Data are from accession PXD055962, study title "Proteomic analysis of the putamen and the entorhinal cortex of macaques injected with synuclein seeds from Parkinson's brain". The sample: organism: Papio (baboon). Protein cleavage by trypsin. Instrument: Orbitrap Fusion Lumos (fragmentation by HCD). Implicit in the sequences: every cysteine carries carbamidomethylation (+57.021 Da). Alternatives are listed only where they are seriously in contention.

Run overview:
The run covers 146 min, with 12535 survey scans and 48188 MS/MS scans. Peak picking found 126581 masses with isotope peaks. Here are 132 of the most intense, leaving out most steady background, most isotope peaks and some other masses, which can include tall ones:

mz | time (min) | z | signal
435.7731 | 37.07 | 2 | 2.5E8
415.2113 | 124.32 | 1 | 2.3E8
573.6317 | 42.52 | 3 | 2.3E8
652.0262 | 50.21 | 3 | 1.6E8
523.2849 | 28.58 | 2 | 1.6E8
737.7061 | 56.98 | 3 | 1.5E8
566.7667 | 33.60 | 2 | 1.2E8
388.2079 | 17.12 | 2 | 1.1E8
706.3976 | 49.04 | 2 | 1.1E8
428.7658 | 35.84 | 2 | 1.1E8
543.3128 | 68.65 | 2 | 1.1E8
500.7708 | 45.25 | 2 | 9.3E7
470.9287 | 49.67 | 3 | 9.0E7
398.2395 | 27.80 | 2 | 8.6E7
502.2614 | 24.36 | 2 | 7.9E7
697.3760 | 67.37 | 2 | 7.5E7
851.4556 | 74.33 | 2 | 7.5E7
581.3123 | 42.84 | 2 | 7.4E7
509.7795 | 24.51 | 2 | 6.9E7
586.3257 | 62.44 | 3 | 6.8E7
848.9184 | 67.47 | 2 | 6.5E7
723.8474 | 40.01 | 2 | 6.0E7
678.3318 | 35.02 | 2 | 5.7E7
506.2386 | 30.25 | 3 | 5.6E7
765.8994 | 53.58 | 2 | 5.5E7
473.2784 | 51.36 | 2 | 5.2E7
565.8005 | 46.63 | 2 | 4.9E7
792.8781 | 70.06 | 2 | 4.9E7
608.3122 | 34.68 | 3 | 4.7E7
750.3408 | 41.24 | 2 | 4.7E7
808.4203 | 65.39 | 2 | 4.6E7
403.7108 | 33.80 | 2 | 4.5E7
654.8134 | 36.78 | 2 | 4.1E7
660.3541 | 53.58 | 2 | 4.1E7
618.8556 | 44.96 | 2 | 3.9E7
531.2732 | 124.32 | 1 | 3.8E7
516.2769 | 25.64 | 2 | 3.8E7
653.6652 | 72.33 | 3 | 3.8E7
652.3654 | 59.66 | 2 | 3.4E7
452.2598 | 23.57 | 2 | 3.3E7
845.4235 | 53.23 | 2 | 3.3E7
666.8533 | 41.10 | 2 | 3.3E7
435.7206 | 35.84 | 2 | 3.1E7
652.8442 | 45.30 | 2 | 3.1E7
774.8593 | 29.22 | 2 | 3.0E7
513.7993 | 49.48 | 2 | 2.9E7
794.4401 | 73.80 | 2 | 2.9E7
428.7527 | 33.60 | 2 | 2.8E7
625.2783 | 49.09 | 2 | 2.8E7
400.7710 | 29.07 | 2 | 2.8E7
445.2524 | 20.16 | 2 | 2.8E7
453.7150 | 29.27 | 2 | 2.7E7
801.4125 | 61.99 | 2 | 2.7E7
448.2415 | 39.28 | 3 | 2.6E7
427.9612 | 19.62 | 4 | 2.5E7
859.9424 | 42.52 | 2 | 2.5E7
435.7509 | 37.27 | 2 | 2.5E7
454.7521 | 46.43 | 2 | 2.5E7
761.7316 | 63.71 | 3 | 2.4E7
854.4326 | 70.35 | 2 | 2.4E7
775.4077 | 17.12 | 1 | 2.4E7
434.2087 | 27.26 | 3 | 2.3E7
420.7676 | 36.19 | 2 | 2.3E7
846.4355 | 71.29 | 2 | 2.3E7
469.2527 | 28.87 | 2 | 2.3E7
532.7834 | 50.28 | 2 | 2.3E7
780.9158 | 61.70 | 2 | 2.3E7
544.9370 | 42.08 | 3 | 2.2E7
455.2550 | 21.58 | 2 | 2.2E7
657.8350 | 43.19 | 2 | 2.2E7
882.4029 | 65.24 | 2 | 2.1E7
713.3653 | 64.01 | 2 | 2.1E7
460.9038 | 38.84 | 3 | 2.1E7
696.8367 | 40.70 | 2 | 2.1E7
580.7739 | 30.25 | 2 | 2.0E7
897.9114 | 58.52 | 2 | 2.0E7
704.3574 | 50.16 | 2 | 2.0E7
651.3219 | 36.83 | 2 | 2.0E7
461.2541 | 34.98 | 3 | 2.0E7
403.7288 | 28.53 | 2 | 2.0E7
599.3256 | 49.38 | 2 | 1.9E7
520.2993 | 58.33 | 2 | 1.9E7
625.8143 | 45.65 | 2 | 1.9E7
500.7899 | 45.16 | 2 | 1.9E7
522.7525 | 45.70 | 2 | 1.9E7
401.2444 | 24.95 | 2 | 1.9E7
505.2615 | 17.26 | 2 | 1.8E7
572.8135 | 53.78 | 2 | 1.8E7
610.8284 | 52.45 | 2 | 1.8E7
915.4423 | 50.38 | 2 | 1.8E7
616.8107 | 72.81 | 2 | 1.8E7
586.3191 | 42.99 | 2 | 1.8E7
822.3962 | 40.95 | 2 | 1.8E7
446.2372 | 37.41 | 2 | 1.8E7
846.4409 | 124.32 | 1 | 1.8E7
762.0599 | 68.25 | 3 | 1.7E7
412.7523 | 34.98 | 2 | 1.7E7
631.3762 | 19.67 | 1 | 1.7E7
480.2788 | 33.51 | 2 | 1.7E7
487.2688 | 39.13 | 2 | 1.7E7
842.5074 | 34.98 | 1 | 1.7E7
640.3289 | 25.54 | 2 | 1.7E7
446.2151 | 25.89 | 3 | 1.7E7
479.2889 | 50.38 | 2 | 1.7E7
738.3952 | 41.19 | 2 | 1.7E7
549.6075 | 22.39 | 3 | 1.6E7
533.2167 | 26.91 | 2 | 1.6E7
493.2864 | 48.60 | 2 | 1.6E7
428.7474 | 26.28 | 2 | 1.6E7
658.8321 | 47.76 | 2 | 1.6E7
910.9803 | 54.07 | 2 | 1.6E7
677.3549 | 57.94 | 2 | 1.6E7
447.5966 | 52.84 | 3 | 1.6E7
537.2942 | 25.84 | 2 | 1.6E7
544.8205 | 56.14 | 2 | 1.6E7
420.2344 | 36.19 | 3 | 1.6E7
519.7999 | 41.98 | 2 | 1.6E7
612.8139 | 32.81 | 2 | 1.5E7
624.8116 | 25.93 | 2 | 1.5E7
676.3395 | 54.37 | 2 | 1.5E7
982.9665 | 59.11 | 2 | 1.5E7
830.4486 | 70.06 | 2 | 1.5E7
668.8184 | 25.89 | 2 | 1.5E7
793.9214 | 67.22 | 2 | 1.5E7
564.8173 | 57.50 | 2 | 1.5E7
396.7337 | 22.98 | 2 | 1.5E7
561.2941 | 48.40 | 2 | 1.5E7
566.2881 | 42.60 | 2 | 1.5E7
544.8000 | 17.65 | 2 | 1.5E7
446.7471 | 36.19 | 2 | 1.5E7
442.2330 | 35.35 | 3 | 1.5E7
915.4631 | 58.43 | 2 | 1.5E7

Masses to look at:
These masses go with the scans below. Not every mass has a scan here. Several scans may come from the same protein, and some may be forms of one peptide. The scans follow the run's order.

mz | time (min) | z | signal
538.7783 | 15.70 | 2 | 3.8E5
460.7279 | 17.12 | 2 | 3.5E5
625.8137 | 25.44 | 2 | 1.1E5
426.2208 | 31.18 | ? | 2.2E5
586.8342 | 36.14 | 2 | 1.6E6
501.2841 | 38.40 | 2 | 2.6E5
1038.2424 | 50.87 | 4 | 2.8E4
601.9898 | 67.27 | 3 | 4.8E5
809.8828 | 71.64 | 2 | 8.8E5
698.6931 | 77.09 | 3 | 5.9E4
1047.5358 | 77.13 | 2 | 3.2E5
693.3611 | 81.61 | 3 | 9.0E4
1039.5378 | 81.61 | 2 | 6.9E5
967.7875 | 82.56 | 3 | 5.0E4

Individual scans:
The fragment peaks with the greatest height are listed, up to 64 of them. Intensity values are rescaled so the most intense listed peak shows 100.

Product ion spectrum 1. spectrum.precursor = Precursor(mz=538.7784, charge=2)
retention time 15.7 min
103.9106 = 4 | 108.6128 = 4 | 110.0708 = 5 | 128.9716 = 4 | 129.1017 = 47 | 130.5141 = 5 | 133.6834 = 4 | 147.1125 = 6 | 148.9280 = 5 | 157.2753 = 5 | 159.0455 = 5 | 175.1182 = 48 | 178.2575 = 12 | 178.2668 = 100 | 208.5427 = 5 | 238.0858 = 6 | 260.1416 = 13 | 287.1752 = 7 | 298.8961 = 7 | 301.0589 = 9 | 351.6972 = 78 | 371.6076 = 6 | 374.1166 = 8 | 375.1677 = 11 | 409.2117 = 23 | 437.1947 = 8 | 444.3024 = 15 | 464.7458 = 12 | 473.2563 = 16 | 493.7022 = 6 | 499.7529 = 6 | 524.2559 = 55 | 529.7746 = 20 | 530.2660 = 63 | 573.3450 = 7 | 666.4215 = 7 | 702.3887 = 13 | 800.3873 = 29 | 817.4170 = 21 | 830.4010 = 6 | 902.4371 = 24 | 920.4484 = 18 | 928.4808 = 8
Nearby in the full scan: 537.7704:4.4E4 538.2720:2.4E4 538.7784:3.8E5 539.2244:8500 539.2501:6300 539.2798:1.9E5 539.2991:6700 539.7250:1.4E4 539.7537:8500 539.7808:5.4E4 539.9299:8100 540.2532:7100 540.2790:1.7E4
Interpreted peaks: y1 +R 175.1182; y3 +LR 444.3024; y4 +E 573.3450; y4^2 287.1752; y5 +E 702.3887; y5^2 351.6972; y6 +D 817.4170; y6^2 409.2117; y7^2 +K 473.2563; b2 +MK 260.1416; b3 +D 375.1677; b7 902.4371; y6-NH3 800.3873; y7-NH3 928.4808; y7-NH3^2 464.7458; precursor-H2O^2 529.7746; precursor-NH3^2 530.2660; internal DEE 374.1166
Proposed peptide: MKDEELRR
Certainty: 0.99
Source protein: Septin (A0A2I3ND30, Papio anubis)

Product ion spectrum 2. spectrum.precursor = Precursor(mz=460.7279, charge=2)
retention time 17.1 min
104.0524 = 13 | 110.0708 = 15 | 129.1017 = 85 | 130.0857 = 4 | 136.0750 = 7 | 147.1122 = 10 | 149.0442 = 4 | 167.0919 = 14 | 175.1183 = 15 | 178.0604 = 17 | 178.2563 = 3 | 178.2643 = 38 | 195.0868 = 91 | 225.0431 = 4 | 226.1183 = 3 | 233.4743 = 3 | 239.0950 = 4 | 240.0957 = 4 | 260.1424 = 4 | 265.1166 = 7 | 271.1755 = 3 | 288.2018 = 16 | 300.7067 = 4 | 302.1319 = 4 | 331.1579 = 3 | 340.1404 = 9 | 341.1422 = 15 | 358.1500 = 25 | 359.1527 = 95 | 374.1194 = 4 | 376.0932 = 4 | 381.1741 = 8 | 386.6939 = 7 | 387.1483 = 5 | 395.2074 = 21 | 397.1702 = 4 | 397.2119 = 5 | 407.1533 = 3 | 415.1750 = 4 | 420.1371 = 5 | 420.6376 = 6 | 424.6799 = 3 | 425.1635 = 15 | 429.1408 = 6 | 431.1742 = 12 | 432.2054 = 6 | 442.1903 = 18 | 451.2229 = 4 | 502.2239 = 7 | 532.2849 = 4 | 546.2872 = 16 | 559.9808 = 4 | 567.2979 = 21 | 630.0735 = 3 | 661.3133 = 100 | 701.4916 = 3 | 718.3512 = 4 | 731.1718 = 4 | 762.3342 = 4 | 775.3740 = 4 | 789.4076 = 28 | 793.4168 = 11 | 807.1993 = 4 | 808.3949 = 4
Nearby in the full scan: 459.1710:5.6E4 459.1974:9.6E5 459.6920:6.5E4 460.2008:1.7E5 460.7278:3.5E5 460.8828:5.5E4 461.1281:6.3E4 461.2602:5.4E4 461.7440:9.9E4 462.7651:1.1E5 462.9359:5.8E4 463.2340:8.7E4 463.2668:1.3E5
Against scan 1, the neutral mass is about 156.10 Da lighter. The peaks in common include that scan's b2 and y1. Moved by the same mass, divided by the ion's charge: that scan's y3 to 288.2018 (y2 here), y5 to 546.2872 (y4 here), y6 to 661.3133 (y5 here), y6^2 to 331.1579 (y5^2 here), y7^2 to 395.2074 (y6^2 here).
Interpreted peaks: y1 +R 175.1183; y2 +L 288.2018; y4 +EE 546.2872; y5 +D 661.3133; y5^2 331.1579; y6 +K 789.4076; y6^2 395.2074; b2 +MK 260.1424; y2-NH3 271.1755; y6-NH3^2 386.6939; internal DEE 374.1194; immonium M 104.0524
Proposed peptide: MKDEELR
Certainty: 0.98
Source protein: Septin (A0A2I3ND30, Papio anubis)

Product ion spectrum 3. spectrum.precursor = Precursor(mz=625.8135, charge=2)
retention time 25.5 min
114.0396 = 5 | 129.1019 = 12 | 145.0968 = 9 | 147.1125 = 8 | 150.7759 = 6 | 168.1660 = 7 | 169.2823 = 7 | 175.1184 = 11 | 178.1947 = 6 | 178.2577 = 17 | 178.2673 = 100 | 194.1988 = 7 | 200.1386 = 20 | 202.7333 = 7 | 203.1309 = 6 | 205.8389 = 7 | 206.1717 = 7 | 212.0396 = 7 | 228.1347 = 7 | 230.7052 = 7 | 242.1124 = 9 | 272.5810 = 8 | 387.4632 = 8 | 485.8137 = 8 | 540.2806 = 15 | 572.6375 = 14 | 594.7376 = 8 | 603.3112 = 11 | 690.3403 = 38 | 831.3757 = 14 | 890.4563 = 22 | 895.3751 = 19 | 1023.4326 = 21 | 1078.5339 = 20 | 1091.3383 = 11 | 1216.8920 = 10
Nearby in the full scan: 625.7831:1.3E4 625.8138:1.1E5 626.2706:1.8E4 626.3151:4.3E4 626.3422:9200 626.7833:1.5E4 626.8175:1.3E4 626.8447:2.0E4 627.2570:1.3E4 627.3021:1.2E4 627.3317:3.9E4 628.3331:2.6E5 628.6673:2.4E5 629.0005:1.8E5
Interpreted peaks: y1 +K 147.1125; y7 603.3112; y8 +S 690.3403; y10 +SI 890.4563; y12 +ST 1078.5339; y1-H2O 129.1019; b3-H2O 242.1124; a2 145.0968
Proposed peptide: ATSTSISGAGDVGK
Certainty: 0.90
Source protein: MAP7 domain containing 2 (MAP7D2, A0A2I3LDY3, Papio anubis)

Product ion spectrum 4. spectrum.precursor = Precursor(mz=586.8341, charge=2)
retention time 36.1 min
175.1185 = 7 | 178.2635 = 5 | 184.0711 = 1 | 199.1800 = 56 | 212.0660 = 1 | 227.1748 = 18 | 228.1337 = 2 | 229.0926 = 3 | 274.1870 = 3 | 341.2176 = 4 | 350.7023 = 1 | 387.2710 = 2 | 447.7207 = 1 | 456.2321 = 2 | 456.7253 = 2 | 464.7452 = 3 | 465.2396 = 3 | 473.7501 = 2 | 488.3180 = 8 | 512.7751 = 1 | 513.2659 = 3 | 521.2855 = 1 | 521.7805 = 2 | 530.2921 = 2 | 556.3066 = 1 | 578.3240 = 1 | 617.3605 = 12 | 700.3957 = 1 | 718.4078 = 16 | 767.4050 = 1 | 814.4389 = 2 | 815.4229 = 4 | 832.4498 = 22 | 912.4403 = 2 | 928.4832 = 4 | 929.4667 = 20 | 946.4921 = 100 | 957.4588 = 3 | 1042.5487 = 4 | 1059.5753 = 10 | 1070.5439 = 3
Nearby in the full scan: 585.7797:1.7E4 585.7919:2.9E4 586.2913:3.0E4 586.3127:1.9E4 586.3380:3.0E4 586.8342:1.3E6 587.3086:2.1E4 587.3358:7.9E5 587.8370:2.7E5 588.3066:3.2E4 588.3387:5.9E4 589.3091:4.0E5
Interpreted peaks: y1 +R 175.1185; y2 +V 274.1870; y3 +L 387.2710; y4 +T 488.3180; y5 +E 617.3605; y6 +T 718.4078; y7 +N 832.4498; y8 +N 946.4921; y8^2 473.7501; y9 +I 1059.5753; y9^2 530.2921; b2 +II 227.1748; b3 +N 341.2176; b5 +NT 556.3066; y6-H2O 700.3957; y6-H2O^2 350.7023; y7-H2O 814.4389; y7-NH3 815.4229; y8-H2O 928.4832; y8-NH3 929.4667; y8-H2O^2 464.7452; y8-NH3^2 465.2396; y9-NH3 1042.5487; y9-H2O^2 521.2855; y9-NH3^2 521.7805; a2 199.1800; precursor-NH3^2 578.3240; internal IN 228.1337; internal NN 229.0926
Proposed peptide: IINNTETLVR
Certainty: 0.99
Source protein: Phosphoserine aminotransferase (A0A8I5NER9, Papio anubis)

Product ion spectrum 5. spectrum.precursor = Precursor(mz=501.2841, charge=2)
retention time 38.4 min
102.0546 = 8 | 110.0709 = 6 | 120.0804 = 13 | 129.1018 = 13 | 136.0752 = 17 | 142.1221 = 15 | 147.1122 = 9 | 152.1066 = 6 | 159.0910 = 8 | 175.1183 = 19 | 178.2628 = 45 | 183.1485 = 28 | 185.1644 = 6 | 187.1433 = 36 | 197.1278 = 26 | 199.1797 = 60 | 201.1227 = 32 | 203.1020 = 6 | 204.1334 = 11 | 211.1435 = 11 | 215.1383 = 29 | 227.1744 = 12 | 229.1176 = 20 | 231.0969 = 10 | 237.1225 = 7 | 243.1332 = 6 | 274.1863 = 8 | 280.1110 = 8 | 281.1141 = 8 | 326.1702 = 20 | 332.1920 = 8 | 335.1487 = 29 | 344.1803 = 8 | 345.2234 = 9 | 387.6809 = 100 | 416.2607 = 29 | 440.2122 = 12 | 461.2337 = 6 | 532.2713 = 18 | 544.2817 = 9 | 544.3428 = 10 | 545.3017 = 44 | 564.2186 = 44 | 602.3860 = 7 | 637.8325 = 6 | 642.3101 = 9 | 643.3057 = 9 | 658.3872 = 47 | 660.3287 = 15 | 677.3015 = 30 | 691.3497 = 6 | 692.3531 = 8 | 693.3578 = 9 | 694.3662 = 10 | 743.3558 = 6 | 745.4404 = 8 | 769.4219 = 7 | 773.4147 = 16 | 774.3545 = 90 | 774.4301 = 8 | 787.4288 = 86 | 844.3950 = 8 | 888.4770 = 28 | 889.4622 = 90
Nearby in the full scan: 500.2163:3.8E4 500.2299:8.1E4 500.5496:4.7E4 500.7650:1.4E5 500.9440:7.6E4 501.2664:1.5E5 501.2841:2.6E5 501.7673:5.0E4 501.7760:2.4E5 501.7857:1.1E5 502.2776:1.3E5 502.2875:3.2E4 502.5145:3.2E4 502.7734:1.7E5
Interpreted peaks: y1 +R 175.1183; y2 +V 274.1863; y3 +A 345.2234; y4 +A 416.2607; y5 +E 545.3017; y6 +L 658.3872; y7 +E 787.4288; y8 +T 888.4770; b2 +LT 215.1383; b3 +E 344.1803; y7-H2O 769.4219; b2-H2O 197.1278; b3-H2O 326.1702; a2 187.1433; immonium E 102.0546
Proposed peptide: LTELEAAVR
Certainty: 0.99
Source protein: Dynactin subunit 2 (DCTN2, A0A096NXM8, Papio anubis)

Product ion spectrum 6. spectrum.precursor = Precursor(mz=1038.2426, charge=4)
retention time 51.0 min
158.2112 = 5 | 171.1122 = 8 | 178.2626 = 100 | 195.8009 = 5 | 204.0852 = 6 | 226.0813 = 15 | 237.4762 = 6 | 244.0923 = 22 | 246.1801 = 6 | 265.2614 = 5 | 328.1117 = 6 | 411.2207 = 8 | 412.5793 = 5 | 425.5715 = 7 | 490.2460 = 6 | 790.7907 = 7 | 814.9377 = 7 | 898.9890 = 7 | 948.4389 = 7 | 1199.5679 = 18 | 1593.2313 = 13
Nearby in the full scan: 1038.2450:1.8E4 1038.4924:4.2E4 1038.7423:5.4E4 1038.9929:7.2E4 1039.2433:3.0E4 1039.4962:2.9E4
Interpreted peaks: y2 +VK 246.1801; y4 +ED 490.2460; y8 948.4389; y29^2 1593.2313; b2 +EN 244.0923; b2-H2O 226.0813; internal PALE 411.2207
Proposed peptide: ENIPTPALEPQTTVIHNPDGNKESTESSNTTIEDEDVK
Certainty: 0.60
Source protein: calcium/calmodulin-dependent protein kinase (A0A2I3LF88, Papio anubis), if the peptide is right

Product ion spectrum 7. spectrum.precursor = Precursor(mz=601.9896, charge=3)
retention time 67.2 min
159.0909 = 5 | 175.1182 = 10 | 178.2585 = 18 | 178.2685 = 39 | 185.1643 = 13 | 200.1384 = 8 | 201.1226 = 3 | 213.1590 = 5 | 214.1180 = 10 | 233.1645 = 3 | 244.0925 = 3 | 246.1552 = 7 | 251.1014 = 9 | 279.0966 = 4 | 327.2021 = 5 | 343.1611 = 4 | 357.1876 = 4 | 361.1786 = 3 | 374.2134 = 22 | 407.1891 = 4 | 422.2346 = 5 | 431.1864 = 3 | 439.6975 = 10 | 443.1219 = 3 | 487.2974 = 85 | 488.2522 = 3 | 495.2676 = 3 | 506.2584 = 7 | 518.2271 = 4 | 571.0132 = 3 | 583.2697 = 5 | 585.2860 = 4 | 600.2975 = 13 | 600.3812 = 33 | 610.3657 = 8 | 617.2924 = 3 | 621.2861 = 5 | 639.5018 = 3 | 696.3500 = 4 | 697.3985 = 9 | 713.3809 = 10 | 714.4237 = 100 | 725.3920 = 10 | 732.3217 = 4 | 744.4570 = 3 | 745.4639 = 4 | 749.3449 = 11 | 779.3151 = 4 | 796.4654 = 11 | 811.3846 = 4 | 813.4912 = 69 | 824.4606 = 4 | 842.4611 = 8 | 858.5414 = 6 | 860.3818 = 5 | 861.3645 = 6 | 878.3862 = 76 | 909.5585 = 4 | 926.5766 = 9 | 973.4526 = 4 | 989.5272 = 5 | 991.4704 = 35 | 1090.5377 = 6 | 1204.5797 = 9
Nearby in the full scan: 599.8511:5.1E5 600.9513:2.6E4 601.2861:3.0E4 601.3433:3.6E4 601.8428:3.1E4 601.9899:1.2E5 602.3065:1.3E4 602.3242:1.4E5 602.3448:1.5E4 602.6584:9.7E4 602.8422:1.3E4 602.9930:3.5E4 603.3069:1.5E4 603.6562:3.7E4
Interpreted peaks: y1 +R 175.1182; y2 +A 246.1552; y3 +Q 374.2134; y4 +I 487.2974; y5 +I 600.3812; y6 +N 714.4237; y7 +V 813.4912; y8 +I 926.5766; b2 +DY 279.0966; b3 +K 407.1891; b4 +V 506.2584; b5 +D 621.2861; b6 +Q 749.3449; b7 +E 878.3862; b7^2 439.6975; b8 +I 991.4704; b9 +V 1090.5377; b10 +N 1204.5797; y3-NH3 357.1876; y6-NH3 697.3985; y7-NH3 796.4654; b4-H2O 488.2522; b6-NH3 732.3217; b7-H2O 860.3818; b7-NH3 861.3645; b7-NH3^2 431.1864; b8-H2O 973.4526; a2 251.1014; internal IV-CO 185.1643; internal IV 213.1590; internal VN 214.1180; internal DQ 244.0925; internal IVN 327.2021; internal VDQ 343.1611
Proposed peptide: DYKVDQEIVNIIQAR
Certainty: 0.99
Source protein: NADH dehydrogenase [ubiquinone] 1 beta subcomplex subunit 10 (NDUFB10, A0A096NKY8, Papio anubis)

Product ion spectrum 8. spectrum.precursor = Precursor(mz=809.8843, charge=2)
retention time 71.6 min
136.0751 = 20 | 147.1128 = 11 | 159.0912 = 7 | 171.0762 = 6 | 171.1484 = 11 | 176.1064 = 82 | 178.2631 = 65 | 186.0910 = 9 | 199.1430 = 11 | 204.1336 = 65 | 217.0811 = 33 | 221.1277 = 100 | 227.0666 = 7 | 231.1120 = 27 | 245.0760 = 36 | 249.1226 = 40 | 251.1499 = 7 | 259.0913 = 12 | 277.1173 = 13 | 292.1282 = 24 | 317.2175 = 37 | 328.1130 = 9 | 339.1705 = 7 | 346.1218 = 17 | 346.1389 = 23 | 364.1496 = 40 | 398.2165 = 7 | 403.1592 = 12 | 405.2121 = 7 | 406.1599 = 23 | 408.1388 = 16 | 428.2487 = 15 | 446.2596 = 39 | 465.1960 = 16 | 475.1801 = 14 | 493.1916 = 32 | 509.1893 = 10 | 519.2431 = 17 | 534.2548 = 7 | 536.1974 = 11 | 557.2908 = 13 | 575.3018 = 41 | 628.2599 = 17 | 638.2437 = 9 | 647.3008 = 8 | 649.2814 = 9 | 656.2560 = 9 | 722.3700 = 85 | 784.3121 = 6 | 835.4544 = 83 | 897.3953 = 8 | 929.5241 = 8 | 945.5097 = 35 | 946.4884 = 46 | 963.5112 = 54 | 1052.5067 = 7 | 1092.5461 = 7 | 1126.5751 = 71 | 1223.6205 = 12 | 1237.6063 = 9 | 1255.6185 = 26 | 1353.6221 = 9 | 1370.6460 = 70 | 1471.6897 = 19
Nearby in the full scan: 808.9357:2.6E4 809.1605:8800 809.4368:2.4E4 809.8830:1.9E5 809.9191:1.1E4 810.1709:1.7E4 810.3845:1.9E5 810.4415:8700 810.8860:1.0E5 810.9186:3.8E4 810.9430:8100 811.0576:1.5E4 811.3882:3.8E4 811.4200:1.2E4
Interpreted peaks: y1 +K 147.1128; y2 +G 204.1336; y3 +L 317.2175; y4 +E 446.2596; y5 +E 575.3018; y6 +F 722.3700; y7 +L 835.4544; y8 +Q 963.5112; y9 +Y 1126.5751; y10 +E 1255.6185; y11 +D 1370.6460; y12 +T 1471.6897; b2 +FT 249.1226; b3 +D 364.1496; b4 +E 493.1916; b5 +Y 656.2560; b6 +Q 784.3121; b7 +L 897.3953; y4-H2O 428.2487; y5-H2O 557.2908; y8-H2O 945.5097; y8-NH3 946.4884; y10-H2O 1237.6063; y11-NH3 1353.6221; b2-H2O 231.1120; b3-H2O 346.1389; b4-H2O 475.1801; b5-H2O 638.2437; a2 221.1277; a4 465.1960; a5 628.2599; internal TD 217.0811; internal DE-H2O 227.0666; internal DE 245.0760; internal EE 259.0913; internal FE 277.1173; internal YQ 292.1282; internal TDE-H2O 328.1130; internal TDE 346.1218; internal YQL 405.2121; internal FEE 406.1599; internal DEY 408.1388; internal TDEY 509.1893; internal LFEE 519.2431; internal EYQL 534.2548; internal DEYQ 536.1974; immonium Y 136.0751
Proposed peptide: FTDEYQLFEELGK
Certainty: 0.99
Source protein: calcium/calmodulin-dependent protein kinase (A0A2I3LF88, Papio anubis)

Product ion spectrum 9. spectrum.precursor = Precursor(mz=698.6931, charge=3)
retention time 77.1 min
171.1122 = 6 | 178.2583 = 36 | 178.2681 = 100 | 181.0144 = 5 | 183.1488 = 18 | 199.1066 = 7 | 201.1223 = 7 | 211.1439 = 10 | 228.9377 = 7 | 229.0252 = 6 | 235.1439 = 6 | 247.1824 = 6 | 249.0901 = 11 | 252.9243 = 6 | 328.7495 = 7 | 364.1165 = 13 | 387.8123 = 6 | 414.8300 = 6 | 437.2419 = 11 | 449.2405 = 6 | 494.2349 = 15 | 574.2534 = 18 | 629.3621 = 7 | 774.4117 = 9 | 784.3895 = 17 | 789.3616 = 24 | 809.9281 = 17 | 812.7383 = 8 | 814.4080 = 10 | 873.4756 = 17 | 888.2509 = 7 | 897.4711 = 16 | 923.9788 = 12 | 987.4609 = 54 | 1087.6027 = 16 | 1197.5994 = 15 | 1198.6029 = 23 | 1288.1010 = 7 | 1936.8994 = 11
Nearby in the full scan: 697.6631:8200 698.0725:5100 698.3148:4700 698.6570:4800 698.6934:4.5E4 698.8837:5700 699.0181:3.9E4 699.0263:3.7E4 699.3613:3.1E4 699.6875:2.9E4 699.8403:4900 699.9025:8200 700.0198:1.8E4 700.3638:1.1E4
Interpreted peaks: y7 789.3616; y9 +PT 987.4609; y9^2 494.2349; y11 +PL 1197.5994; b3 +M(+15.99)ES 364.1165; b5 +PI 574.2534; b7 +PI 784.3895; b8 +L 897.4711; a2 249.0901
Proposed peptide: M(+15.99)ESPIPILPLPTPDAETEK
Certainty: 0.90
Source protein: Septin (A0A2I3ND30, Papio anubis)

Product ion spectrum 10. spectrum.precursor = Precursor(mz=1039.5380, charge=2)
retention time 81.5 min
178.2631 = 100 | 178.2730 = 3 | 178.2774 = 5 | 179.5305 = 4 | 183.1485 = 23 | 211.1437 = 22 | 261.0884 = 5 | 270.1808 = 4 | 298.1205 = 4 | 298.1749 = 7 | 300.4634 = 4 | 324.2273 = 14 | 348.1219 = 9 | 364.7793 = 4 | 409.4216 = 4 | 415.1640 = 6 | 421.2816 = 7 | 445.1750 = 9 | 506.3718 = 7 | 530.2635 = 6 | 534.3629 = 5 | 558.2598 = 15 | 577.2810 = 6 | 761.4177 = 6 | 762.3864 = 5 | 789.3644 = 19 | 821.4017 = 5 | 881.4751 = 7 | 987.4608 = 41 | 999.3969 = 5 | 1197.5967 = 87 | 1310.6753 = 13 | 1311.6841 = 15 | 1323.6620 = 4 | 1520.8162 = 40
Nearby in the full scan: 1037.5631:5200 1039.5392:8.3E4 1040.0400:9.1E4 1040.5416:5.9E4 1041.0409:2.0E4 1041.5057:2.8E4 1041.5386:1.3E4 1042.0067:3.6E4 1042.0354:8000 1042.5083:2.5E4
Relative to scan 9, the neutral mass is about 16.00 Da lighter. The peaks in common include that scan's y7, y9 and y11. Moved by the same mass: scan 9's b3 to 348.1219, b5 to 558.2598, b8 to 881.4751.
Interpreted peaks: y5 577.2810; y7 +PD 789.3644; y9 +PT 987.4608; y11 +PL 1197.5967; y12 +L 1310.6753; y14 +PI 1520.8162; b2 +ME 261.0884; b3 +S 348.1219; b4 +P 445.1750; b5 +I 558.2598; b8 +PIL 881.4751; a5 530.2635; internal PI-CO 183.1485; internal PI 211.1437; internal SPI 298.1749; internal IPI 324.2273; internal PIPI 421.2816; internal PIPIL 534.3629; y12 13C 1311.6841
Proposed peptide: MESPIPILPLPTPDAETEK
Certainty: 0.99
Source protein: Septin (A0A2I3ND30, Papio anubis)

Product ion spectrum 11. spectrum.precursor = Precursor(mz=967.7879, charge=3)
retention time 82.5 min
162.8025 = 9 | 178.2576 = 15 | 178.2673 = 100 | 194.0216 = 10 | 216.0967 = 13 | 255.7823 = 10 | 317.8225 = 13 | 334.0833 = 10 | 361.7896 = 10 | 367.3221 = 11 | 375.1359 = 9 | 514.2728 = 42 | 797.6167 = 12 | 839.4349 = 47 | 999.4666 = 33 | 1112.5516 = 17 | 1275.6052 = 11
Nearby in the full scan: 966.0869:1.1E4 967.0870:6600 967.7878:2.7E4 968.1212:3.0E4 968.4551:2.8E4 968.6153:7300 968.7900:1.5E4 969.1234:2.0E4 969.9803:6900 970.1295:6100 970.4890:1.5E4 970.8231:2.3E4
Interpreted peaks: y4 514.2728; y7 +PVE 839.4349; y8 +C 999.4666; y9 +I 1112.5516; y10 +Y 1275.6052; b2 +SQ 216.0967
Proposed peptide: SQMIYEIIDNSQGFYICPVEPQNR
Certainty: 0.90
Source protein: Phosphoserine aminotransferase (A0A8I5NER9, Papio anubis)

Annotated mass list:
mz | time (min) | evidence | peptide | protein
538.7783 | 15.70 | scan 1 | MKDEELRR | Septin (A0A2I3ND30)
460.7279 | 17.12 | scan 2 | MKDEELR | Septin (A0A2I3ND30)
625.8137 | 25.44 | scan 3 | ATSTSISGAGDVGK | MAP7D2
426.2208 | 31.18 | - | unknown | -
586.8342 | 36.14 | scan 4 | IINNTETLVR | Phosphoserine aminotransferase (A0A8I5NER9)
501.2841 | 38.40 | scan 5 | LTELEAAVR | DCTN2
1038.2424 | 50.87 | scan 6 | ENIPTPALEPQTTVIHNPDGNKESTESSNTTIEDEDVK (uncertain) | calcium/calmodulin-dependent protein kinase (A0A2I3LF88), if the peptide is right
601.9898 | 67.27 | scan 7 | DYKVDQEIVNIIQAR | NDUFB10
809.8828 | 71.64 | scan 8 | FTDEYQLFEELGK | calcium/calmodulin-dependent protein kinase (A0A2I3LF88)
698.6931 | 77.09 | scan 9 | M(+15.99)ESPIPILPLPTPDAETEK | Septin (A0A2I3ND30)
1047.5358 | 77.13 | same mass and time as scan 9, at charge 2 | M(+15.99)ESPIPILPLPTPDAETEK | Septin (A0A2I3ND30)
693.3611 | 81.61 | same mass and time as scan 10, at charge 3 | MESPIPILPLPTPDAETEK | Septin (A0A2I3ND30)
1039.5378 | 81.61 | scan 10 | MESPIPILPLPTPDAETEK | Septin (A0A2I3ND30)
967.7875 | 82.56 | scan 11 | SQMIYEIIDNSQGFYICPVEPQNR | Phosphoserine aminotransferase (A0A8I5NER9)

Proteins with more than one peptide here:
- Scans 1, 2, 9 and 10: 3 peptides of Septin (A0A2I3ND30, Papio anubis). These scans cover residues 334-352 and 356-363 of its 378 residues.
- Scans 4 and 11: 2 peptides of Phosphoserine aminotransferase (A0A8I5NER9, Papio anubis). These scans cover residues 52-61 and 275-298 of its 370 residues.